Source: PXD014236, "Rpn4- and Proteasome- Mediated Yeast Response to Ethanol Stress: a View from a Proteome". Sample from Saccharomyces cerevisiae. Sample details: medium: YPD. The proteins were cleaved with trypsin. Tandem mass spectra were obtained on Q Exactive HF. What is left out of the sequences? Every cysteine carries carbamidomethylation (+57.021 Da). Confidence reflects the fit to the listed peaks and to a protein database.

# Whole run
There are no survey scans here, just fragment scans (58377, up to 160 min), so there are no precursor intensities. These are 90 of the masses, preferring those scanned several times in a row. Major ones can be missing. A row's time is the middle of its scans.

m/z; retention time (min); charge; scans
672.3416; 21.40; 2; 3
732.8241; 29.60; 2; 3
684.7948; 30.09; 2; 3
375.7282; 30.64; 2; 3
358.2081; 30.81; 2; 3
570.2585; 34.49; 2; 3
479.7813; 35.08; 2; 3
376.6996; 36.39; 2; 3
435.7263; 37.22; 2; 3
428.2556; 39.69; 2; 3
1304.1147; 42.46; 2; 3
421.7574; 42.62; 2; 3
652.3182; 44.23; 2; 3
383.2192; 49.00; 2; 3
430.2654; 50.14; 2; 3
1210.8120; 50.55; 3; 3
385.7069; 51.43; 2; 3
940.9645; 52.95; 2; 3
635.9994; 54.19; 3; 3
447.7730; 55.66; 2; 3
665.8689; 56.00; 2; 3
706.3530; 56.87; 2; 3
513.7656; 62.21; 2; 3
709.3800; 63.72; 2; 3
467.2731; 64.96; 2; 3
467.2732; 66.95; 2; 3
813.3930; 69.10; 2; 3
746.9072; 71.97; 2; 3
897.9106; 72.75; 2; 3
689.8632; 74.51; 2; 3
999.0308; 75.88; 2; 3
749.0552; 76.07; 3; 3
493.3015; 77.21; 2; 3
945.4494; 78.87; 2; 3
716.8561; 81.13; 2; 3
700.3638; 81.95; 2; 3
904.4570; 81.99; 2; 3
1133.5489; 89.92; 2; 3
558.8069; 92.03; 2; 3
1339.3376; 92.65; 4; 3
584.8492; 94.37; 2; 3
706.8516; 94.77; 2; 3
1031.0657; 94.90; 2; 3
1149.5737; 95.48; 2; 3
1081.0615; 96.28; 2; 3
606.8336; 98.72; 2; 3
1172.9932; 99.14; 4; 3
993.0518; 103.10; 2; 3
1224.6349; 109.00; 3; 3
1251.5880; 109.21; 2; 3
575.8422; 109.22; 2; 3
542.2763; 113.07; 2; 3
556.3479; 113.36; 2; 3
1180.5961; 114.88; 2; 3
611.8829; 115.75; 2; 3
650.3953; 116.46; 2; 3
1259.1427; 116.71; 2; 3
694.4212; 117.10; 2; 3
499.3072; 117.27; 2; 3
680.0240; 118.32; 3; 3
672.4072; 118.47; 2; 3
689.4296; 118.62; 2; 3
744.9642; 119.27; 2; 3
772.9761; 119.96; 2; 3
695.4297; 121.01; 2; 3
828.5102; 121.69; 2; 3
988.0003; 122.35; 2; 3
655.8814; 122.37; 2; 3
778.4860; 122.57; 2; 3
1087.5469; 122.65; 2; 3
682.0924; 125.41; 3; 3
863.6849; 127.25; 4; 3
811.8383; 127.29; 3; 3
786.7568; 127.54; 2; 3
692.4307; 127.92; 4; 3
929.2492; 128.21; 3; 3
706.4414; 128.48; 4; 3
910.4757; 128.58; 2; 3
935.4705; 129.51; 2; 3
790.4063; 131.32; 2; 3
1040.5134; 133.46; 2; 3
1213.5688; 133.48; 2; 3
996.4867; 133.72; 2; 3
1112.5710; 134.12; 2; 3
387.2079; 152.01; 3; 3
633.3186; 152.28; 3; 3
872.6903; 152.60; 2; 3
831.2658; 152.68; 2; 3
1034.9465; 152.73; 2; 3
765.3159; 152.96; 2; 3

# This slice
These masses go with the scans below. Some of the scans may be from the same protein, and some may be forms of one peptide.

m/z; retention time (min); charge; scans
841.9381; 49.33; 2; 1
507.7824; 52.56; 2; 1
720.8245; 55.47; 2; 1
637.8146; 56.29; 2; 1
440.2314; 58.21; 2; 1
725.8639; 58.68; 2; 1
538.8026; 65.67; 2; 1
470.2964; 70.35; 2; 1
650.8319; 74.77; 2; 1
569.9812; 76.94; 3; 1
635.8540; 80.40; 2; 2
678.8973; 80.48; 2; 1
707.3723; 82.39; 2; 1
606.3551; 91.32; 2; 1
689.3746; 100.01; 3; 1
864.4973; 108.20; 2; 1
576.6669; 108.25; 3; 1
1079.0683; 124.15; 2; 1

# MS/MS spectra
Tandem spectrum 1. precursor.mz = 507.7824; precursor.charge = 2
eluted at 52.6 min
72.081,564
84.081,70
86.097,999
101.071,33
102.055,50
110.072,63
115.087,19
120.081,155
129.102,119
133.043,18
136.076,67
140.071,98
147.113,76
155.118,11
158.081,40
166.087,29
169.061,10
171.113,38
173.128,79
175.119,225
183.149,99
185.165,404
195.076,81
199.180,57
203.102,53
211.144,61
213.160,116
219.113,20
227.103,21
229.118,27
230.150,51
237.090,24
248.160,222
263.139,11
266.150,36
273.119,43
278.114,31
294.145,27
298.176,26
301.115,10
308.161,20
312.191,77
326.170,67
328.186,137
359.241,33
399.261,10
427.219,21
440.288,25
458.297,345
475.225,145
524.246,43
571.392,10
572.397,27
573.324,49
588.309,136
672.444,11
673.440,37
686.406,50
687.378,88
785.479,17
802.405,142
Proposed sequence: LVDVLGQDR
Chance of being right: 99%
From: eIF-2-alpha kinase activator GCN1 (GCN1, P33892)
Peak labels: Imm-L/I = 86.097, Imm-V = 72.081, a2 = 185.165, y1 = 175.119, y4 = 475.225, y7 = 802.405, b3 = 328.186, y5 = 588.309, b2 = 213.160, y6 = 687.378, y2-NH3 = 273.119, internal-LG = 171.113, Imm-Q = 101.071, internal-GQD = 301.115

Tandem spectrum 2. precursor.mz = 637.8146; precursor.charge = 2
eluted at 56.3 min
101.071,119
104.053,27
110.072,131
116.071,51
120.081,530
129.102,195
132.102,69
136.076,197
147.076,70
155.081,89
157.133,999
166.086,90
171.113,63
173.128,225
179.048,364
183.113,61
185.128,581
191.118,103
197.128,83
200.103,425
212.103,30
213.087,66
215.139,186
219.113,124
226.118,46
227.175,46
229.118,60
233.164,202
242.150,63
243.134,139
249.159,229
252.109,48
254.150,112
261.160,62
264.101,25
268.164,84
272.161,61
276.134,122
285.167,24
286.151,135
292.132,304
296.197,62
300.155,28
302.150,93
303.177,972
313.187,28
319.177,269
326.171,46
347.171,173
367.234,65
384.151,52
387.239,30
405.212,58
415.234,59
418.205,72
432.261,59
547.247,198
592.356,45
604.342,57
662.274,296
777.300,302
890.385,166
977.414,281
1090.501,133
Proposed sequence: AILSLDDEDQR
Chance of being right: 99%
From: eIF-2-alpha kinase activator GCN1 (GCN1, P33892)
Peak labels: a2 = 157.133, y2 = 303.177, b2 = 185.128, y6 = 777.300, y5 = 662.274, y8 = 977.414, y4 = 547.247, y7 = 890.385, y2-NH3 = 286.151, y9 = 1090.501, Imm-Q = 101.071, y3 = 418.205, b4-H2O = 367.234, internal-LD = 229.118, internal-IL = 227.175, y2-H2O = 285.167

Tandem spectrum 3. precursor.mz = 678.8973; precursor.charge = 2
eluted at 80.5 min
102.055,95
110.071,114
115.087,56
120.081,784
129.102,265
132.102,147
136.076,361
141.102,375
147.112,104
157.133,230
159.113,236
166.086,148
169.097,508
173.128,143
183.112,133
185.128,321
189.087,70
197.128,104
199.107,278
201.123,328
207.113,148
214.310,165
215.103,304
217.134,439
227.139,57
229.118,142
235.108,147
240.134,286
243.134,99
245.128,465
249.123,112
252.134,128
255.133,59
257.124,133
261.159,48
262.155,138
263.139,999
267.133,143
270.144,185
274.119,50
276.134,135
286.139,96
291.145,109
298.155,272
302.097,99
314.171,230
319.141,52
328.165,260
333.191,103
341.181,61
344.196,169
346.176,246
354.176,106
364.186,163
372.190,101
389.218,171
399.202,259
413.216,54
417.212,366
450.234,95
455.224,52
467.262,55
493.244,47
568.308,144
Proposed sequence: TPAANLKPFVSVI
Chance of being right: 60%
From: eIF-2-alpha kinase activator GCN1 (GCN1, P33892), if the peptide is right
Peak labels: Imm-F = 120.081, b2 = 199.107, b3 = 270.144, y1 = 132.102, b6 = 568.308, b3-H2O = 252.134, b4 = 341.181, b5 = 455.224

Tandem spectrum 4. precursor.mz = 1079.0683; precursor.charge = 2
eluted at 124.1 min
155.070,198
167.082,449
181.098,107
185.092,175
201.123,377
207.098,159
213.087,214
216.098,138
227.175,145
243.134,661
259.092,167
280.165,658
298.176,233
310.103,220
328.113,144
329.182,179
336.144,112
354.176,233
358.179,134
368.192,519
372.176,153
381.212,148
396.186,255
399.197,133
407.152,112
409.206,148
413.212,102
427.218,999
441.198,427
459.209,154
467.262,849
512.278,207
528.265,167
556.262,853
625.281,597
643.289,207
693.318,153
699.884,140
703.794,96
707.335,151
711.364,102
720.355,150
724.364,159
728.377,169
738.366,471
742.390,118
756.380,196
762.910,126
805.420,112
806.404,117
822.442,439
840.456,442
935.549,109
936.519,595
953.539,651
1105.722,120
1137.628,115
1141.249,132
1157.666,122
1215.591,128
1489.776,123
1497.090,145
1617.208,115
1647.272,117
Proposed sequence: VGGNALSQLLPSLEESLIETS
Chance of being right: 90%
From: eIF-2-alpha kinase activator GCN1 (GCN1, P33892)
Peak labels: b10 = 953.539, b10-NH3 = 936.519, b9 = 840.456, b9-H2O = 822.442, b6 = 512.278, y2 = 207.098, b5 = 399.197, b12 = 1137.628, y3 = 336.144

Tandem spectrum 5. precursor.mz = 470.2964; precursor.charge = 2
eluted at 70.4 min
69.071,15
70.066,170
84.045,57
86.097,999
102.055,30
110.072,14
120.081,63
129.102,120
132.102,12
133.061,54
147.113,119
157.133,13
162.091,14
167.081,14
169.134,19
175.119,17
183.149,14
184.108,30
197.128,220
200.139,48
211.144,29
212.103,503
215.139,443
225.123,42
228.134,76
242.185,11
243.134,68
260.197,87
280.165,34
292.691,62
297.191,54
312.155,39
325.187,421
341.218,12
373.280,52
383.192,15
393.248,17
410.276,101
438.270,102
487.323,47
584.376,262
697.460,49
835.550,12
Proposed sequence: EILPNILK
Chance of being right: 99%
From: eIF-2-alpha kinase activator GCN1 (GCN1, P33892)
Peak labels: Imm-L/I = 86.097, internal-PN = 212.103, a2 = 215.139, internal-LPN = 325.187, y5 = 584.376, Imm-P = 70.066, y1-H2O = 129.102, y1 = 147.113, internal-ILPN = 438.270, y2 = 260.197, internal-NI = 228.134, b2 = 243.134, y5²⁺ = 292.691, Imm-E-H2O = 84.045, y3 = 373.280, y6 = 697.460, internal-NI-CO = 200.139, y4 = 487.323, b2-H2O = 225.123, internal-PN-CO = 184.108, a1 = 102.055, internal-LP = 211.144, internal-LP-CO = 183.149, internal-NIL = 341.218, y2-H2O = 242.185

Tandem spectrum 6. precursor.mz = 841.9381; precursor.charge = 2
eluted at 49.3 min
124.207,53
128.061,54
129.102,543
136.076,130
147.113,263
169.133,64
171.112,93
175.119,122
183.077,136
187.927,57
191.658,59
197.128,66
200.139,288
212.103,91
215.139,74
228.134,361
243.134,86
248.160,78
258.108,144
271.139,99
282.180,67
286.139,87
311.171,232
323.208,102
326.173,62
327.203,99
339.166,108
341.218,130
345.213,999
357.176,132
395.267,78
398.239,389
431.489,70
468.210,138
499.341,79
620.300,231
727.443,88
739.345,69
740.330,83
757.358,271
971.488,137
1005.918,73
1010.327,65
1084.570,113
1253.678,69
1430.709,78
Proposed sequence: EAGVELITLHGSQNSK
Chance of being right: 90%
From: eIF-2-alpha kinase activator GCN1 (GCN1, P33892)
Peak labels: y1-H2O = 129.102, internal-AGV = 228.134, y7 = 757.358, y1 = 147.113, y6 = 620.300, b3 = 258.108, b5-H2O = 468.210, y9 = 971.488, b2-H2O = 183.077, b4 = 357.176, y10 = 1084.570, b4-H2O = 339.166, internal-GVE = 286.139, y7-NH3 = 740.330, y7-H2O = 739.345

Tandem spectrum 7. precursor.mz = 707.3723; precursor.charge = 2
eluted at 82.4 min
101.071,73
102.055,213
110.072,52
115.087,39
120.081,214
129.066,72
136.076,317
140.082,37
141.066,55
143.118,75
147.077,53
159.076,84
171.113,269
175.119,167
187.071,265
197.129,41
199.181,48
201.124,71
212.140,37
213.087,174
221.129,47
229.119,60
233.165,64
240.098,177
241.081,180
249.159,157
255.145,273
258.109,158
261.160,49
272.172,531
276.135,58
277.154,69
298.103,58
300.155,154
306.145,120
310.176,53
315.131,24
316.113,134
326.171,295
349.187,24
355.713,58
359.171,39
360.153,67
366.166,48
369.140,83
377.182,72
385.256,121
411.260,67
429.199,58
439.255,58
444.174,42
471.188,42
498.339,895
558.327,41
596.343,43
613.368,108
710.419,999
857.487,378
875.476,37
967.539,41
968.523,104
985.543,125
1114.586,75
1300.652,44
Proposed sequence: LGEEQFPDLIPR
Chance of being right: 99%
From: eIF-2-alpha kinase activator GCN1 (GCN1, P33892)
Peak labels: y6 = 710.419, y4 = 498.339, y2 = 272.172, y7 = 857.487, internal-PDL = 326.171, y2-NH3 = 255.145, b2 = 171.113, internal-GE = 187.071, Imm-F = 120.081, Imm-E = 102.055, internal-EQ-H2O = 240.098, internal-PD = 213.087, y1 = 175.119, internal-EQ = 258.109, b3 = 300.155, internal-GEE = 316.113, y8 = 985.543, y3 = 385.256, y5 = 613.368, y8-NH3 = 968.523, internal-GE-CO = 159.076, a2 = 143.118, y9 = 1114.586, Imm-Q = 101.071, internal-DL-CO = 201.124, internal-FPD = 360.153, internal-DL = 229.119, internal-GEE-H2O = 298.103, b4 = 429.199, y6²⁺ = 355.713, internal-PDLI = 439.255, internal-QF = 276.135, y11 = 1300.652, y5-NH3 = 596.343, internal-GEEQ = 444.174, y8-H2O = 967.539

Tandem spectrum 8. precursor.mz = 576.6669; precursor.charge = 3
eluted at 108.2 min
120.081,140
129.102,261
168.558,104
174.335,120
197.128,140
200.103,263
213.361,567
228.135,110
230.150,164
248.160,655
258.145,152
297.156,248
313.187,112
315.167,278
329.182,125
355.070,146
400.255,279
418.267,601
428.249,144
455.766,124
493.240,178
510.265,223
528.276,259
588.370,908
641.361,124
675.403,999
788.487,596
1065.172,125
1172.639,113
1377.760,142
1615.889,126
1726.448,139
Proposed sequence: LGSAQALAEVISGLGLTK
Chance of being right: 99%
From: eIF-2-alpha kinase activator GCN1 (GCN1, P33892)
Peak labels: y7 = 675.403, y6 = 588.370, y2 = 248.160, y4 = 418.267, y8 = 788.487, y4-H2O = 400.255, internal-SGLG = 315.167, internal-AQ = 200.103, y1-H2O = 129.102, b6 = 528.276, b6-H2O = 510.265, a3 = 230.150, b3 = 258.145, b4 = 329.182, b7 = 641.361, internal-QAL = 313.187, internal-GLG = 228.135

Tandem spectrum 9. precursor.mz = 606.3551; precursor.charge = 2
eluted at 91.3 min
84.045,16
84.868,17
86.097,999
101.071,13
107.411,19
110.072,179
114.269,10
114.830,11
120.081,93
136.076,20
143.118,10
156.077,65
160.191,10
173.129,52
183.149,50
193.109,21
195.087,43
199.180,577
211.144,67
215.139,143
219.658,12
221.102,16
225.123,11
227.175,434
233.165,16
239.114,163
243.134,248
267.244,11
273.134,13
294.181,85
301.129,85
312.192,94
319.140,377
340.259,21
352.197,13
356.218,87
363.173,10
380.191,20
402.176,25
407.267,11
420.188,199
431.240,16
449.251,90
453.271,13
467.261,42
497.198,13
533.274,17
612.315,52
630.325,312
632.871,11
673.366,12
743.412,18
Proposed sequence: ILIEIPLTHY
Chance of being right: 99%
From: eIF-2-alpha kinase activator GCN1 (GCN1, P33892)
Peak labels: Imm-L/I = 86.097, a2 = 199.180, b2 = 227.175, y2 = 319.140, y5 = 630.325, internal-IE = 243.134, y3 = 420.188, Imm-H = 110.072, internal-TH = 239.114, internal-LT = 215.139, internal-PLT = 312.192, internal-PLTH = 449.251, internal-LIE = 356.218, y2-H2O = 301.129, internal-PLT-H2O = 294.181, internal-IP = 211.144, y5-H2O = 612.315, internal-IP-CO = 183.149, y3-H2O = 402.176, b3 = 340.259, Imm-Y = 136.076, y6 = 743.412, y4 = 533.274, Imm-E-H2O = 84.045, internal-TH-H2O = 221.102, internal-LTH = 352.197, internal-IEIP = 453.271, internal-IE-H2O = 225.123

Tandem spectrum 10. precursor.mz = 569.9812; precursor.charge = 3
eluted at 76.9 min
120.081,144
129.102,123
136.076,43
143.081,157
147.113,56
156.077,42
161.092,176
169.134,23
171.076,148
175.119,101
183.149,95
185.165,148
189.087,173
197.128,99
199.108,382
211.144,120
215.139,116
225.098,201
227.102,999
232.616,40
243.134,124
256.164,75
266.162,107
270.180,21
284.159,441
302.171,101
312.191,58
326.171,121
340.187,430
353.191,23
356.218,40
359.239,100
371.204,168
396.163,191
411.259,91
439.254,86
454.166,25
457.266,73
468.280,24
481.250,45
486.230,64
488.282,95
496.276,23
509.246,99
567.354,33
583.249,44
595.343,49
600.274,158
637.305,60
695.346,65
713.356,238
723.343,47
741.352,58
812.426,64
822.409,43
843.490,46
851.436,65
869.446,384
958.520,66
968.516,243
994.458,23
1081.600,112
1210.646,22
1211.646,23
Proposed sequence: STIVPEIVGVLNDSHK
Chance of being right: 99%
From: eIF-2-alpha kinase activator GCN1 (GCN1, P33892)
Peak labels: b3-H2O = 284.159, internal-PEI = 340.187, y8 = 869.446, y9 = 968.516, y6 = 713.356, a2 = 161.092, b2 = 189.087, y3 = 371.204, y5 = 600.274, b2-H2O = 171.076, y1-H2O = 129.102, internal-VPE = 326.171, y10 = 1081.600, y2-H2O = 266.162, b3 = 302.171, internal-TIVP = 411.259, internal-IVPE = 439.254, internal-VGV = 256.164, y6-H2O = 695.346, y8-H2O = 851.436, y4 = 486.230, y7 = 812.426, y1 = 147.113, internal-PEIVGV = 595.343, y5-NH3 = 583.249, internal-NDSH = 454.166, y3-H2O = 353.191, internal-PEIVG = 496.276, y11 13C = 1211.646, y11 = 1210.646, internal-IVG = 270.180

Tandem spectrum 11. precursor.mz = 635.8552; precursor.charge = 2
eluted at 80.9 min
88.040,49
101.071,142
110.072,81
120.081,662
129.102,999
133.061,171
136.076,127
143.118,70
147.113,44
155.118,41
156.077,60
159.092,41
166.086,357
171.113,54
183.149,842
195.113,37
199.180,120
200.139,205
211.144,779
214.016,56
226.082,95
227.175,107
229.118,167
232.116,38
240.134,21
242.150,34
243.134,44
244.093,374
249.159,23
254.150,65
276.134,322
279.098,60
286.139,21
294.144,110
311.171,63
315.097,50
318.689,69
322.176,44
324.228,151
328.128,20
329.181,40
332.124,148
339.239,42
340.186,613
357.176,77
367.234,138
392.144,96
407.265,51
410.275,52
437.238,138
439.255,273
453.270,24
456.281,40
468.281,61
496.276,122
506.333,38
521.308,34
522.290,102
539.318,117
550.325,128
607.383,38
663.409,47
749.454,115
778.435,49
Proposed sequence: AKPLEPILDQF
Chance of being right: 99%
From: eIF-2-alpha kinase activator GCN1 (GCN1, P33892)
Peak labels: Imm-F = 120.081, internal-PLE = 340.186, y1 = 166.086, y2-H2O = 276.134, internal-PILD = 439.255, b2 = 200.139, internal-PIL = 324.228, Imm-Q = 101.071, internal-PLEP = 437.238, internal-PLEPI = 550.325, b5 = 539.318, b7 = 749.454, y2 = 294.144, b5-NH3 = 522.290, y3-NH3 = 392.144, internal-LDQ = 357.176, b6²⁺ = 318.689, internal-KPLE = 468.281, b4 = 410.275, Imm-D = 88.040, internal-PLEPIL = 663.409, internal-PLE-H2O = 322.176, internal-KPL = 339.239, b5-H2O = 521.308, internal-LEPI = 453.270

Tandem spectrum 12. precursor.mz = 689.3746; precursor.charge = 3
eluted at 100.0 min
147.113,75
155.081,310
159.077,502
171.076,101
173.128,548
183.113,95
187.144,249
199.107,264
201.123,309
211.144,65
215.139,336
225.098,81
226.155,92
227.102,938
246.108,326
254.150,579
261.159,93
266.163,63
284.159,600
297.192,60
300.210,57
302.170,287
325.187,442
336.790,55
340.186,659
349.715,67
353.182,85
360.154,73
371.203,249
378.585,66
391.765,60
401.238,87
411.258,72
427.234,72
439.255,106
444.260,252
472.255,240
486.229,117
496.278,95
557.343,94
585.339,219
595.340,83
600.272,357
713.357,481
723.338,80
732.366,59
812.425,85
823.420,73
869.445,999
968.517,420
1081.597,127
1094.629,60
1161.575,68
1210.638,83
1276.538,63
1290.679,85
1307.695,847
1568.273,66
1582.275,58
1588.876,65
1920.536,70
Against scan 10, the neutral mass is about 358.18 Da heavier. The peaks in common include that scan's y4, y5, y6, y7, y8, y9, y10 and y11.
Proposed sequence: SASLSTIVPEIVGVLNDSHK
Chance of being right: 99%
From: eIF-2-alpha kinase activator GCN1 (GCN1, P33892)
Peak labels: y8 = 869.445, y12 = 1307.695, internal-PEI = 340.186, internal-LST-H2O = 284.159, b2 = 159.077, y6 = 713.357, y9 = 968.517, y5 = 600.272, b3 = 246.108, internal-LST = 302.170, y3 = 371.203, y10 = 1081.597, y4 = 486.229, internal-IVPE = 439.255, internal-PEIVG = 496.278, internal-STIV = 401.238, y12-NH3 = 1290.679, y7 = 812.425, y11 = 1210.638, internal-PEIVGV = 595.340, y1 = 147.113, internal-TIVP = 411.258, y2-H2O = 266.163

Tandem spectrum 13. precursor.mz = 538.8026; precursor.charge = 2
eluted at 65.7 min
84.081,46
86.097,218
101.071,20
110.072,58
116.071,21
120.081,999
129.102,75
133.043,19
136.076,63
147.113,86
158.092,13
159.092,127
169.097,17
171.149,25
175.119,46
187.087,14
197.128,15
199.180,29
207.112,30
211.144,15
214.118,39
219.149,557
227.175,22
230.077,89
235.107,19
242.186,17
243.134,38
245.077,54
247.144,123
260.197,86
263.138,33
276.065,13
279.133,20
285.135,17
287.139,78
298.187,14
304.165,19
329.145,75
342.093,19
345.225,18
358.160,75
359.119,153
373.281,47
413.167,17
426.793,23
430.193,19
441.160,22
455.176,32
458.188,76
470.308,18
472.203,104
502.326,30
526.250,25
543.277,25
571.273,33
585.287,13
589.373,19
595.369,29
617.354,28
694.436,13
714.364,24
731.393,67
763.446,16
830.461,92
Proposed sequence: FVVNDELLK
Chance of being right: 99%
From: eIF-2-alpha kinase activator GCN1 (GCN1, P33892)
Peak labels: Imm-F = 120.081, a2 = 219.149, Imm-L/I = 86.097, internal-NDE = 359.119, b2 = 247.144, internal-NDEL = 472.203, y7 = 830.461, internal-ND = 230.077, y2 = 260.197, y1 = 147.113, internal-VNDE = 458.188, internal-VND = 329.145, y1-H2O = 129.102, internal-DEL = 358.160, y6 = 731.393, internal-DE = 245.077, y3 = 373.281, Imm-K-NH3 = 84.081, internal-VN = 214.118, internal-EL = 243.134, y4 = 502.326, internal-LL-CO = 199.180, y5 = 617.354, y6-NH3 = 714.364, internal-LL = 227.175, y2-H2O = 242.186

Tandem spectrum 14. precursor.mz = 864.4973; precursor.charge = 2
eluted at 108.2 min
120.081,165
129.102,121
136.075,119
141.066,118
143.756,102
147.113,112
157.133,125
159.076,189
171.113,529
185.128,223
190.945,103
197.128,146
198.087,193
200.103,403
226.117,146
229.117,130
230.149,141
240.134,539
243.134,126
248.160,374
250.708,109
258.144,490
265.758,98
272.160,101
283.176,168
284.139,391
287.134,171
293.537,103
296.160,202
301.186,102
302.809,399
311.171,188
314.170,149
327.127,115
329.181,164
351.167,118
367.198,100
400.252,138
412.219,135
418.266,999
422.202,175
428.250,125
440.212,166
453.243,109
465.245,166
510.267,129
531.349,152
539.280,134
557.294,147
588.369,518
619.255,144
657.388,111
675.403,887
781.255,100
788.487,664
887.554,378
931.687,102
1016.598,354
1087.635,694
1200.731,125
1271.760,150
The same neutral mass as scan 8, at another charge and at about the same time. The peaks in common include scan 8's b3, b4, y2, y4, y6, y7 and y8.
Proposed sequence: LGSAQALAEVISGLGLTK
Chance of being right: 99%
From: eIF-2-alpha kinase activator GCN1 (GCN1, P33892)
Peak labels: y4 = 418.266, y7 = 675.403, y11 = 1087.635, y8 = 788.487, b3-H2O = 240.134, b2 = 171.113, y6 = 588.369, b3 = 258.144, internal-AQ = 200.103, y9 = 887.554, y2 = 248.160, y10 = 1016.598, internal-AL = 185.128, internal-LAE-H2O = 296.160, internal-SA = 159.076, b4-H2O = 311.171, internal-SAQ = 287.134, b5-NH3 = 440.212, b4 = 329.181, y5 = 531.349, y13 = 1271.760, internal-LAE = 314.170, a3 = 230.149, y4-H2O = 400.252, internal-EV = 229.117, b6-H2O = 510.267, internal-AL-CO = 157.133, y1-H2O = 129.102, internal-SA-H2O = 141.066, y1 = 147.113, y7-H2O = 657.388, a4 = 301.186, internal-GLT = 272.160

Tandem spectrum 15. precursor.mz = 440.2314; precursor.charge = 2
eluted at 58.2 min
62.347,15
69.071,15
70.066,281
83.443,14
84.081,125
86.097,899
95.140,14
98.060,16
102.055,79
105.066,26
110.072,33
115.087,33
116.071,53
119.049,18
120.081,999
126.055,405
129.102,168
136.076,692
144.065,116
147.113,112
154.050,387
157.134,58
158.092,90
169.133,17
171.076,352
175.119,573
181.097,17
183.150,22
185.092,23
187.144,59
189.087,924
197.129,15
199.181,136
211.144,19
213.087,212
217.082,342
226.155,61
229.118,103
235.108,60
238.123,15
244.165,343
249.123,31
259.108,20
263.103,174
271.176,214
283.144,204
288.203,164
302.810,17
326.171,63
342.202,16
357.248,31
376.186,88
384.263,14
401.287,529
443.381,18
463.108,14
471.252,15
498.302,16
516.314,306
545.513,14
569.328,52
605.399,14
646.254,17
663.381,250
Proposed sequence: SEFDIIR
Chance of being right: 98%
From: eIF-2-alpha kinase activator GCN1 (GCN1, P33892)
Peak labels: Imm-F = 120.081, a2 = 189.087, Imm-L/I = 86.097, y1 = 175.119, y3 = 401.287, b2 = 217.082, y4 = 516.314, y5 = 663.381, y2-NH3 = 271.176, internal-FD = 263.103, y2 = 288.203, internal-DI = 229.118, y1-NH3 = 158.092, internal-FDI = 376.186, Imm-E = 102.055, internal-FD-CO = 235.108, internal-DII = 342.202, y4-H2O = 498.302, y3-NH3 = 384.263

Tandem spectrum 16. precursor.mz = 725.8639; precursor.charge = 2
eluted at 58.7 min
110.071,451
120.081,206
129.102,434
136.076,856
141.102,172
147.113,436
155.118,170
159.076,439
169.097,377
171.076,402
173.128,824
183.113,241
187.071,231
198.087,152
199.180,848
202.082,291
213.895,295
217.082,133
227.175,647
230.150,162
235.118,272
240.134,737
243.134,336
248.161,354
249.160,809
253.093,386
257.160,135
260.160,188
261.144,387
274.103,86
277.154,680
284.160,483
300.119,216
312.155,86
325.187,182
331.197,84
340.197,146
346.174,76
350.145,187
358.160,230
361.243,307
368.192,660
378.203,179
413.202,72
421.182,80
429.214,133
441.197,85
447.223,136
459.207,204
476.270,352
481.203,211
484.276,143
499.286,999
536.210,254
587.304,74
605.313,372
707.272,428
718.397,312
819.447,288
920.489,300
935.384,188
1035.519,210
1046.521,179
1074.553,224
Proposed sequence: ISNTDTTLEDLTK
Chance of being right: 99%
From: eIF-2-alpha kinase activator GCN1 (GCN1, P33892)
Peak labels: a2 = 173.128, y1 = 147.113, y1-H2O = 129.102, y5 = 605.313, y2 = 248.161, y4 = 476.270, y6 = 718.397, y3 = 361.243, y8 = 920.489, y7 = 819.447, b2-H2O = 183.113, internal-LED = 358.160, y9 = 1035.519, internal-TLED = 459.207, y2-H2O = 230.150, y5-H2O = 587.304

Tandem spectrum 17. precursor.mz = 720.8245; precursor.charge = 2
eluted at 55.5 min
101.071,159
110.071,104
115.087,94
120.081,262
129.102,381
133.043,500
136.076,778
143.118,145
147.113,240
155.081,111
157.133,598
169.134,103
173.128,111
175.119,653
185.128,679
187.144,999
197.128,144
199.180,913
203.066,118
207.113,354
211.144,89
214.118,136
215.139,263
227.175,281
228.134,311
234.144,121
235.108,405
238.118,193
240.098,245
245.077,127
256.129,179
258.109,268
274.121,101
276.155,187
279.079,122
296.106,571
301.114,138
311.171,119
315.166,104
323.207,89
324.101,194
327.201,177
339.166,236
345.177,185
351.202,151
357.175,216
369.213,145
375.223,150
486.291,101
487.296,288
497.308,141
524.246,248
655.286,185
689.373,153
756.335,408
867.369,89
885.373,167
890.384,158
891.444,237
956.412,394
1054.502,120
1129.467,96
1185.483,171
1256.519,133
Proposed sequence: IAAGGDAETMFSDR
Chance of being right: 99%
From: eIF-2-alpha kinase activator GCN1 (GCN1, P33892)
Peak labels: b2 = 185.128, y1 = 175.119, a2 = 157.133, y6 = 756.335, y8 = 956.412, Imm-F = 120.081, y4 = 524.246, y5 = 655.286, y11 = 1185.483, y7 = 885.373, internal-AGGD = 301.114, y12 = 1256.519, y7-H2O = 867.369

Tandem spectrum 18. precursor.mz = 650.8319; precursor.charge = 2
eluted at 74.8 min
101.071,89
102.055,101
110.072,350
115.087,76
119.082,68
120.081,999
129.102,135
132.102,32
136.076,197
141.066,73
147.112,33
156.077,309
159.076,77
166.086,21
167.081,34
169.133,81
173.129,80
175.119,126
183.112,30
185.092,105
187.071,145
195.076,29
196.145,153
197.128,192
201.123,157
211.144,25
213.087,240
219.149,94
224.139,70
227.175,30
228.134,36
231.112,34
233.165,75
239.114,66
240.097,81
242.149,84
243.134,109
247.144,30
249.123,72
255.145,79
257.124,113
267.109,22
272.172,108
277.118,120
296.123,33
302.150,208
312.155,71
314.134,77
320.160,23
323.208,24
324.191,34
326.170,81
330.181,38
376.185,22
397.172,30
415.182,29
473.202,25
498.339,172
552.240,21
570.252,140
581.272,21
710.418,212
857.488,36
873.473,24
Against scan 7, the neutral mass is about 113.08 Da lighter. The peaks in common include that scan's y1, y2, y4, y6 and y7. Moved by the same mass: scan 7's b3 to 187.071 (b2 here).
Proposed sequence: GEEQFPDLIPR
Chance of being right: 80%
From: eIF-2-alpha kinase activator GCN1 (GCN1, P33892), if the peptide is right
Peak labels: Imm-F = 120.081, y6 = 710.418, y4 = 498.339, b2 = 187.071, y1 = 175.119, y2 = 272.172, Imm-E = 102.055, Imm-Q = 101.071, internal-PDL = 326.170, y2-NH3 = 255.145, a2 = 159.076, y7 = 857.488

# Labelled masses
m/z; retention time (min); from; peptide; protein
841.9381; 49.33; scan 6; EAGVELITLHGSQNSK; GCN1
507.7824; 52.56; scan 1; LVDVLGQDR; GCN1
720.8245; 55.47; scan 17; IAAGGDAETMFSDR; GCN1
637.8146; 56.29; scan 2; AILSLDDEDQR; GCN1
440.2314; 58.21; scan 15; SEFDIIR; GCN1
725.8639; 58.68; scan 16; ISNTDTTLEDLTK; GCN1
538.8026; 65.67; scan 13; FVVNDELLK; GCN1
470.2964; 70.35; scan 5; EILPNILK; GCN1
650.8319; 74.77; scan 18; GEEQFPDLIPR (uncertain); GCN1, if the peptide is right
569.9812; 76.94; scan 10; STIVPEIVGVLNDSHK; GCN1
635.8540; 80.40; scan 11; AKPLEPILDQF; GCN1
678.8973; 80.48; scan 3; TPAANLKPFVSVI (uncertain); GCN1, if the peptide is right
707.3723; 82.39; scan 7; LGEEQFPDLIPR; GCN1
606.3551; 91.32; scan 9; ILIEIPLTHY; GCN1
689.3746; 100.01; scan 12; SASLSTIVPEIVGVLNDSHK; GCN1
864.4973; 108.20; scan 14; LGSAQALAEVISGLGLTK; GCN1
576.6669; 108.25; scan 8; LGSAQALAEVISGLGLTK; GCN1
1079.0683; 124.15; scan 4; VGGNALSQLLPSLEESLIETS; GCN1

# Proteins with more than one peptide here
- Scans 1, 2, 4, 5, 6, 7, 8, 9, 10, 11, 12, 13, 14, 15, 16 and 17: 15 peptides of eIF-2-alpha kinase activator GCN1 (GCN1, P33892). These scans cover residues 364-376, 400-409, 1098-1106, 1157-1167, 1231-1246, 1364-1370, 1409-1416, 1483-1502, 1638-1649, 1664-1681, 1818-1826, 1901-1921, 2147-2157 and 2640-2653 of its 2672 residues. Scans 3 and 18 may belong here too.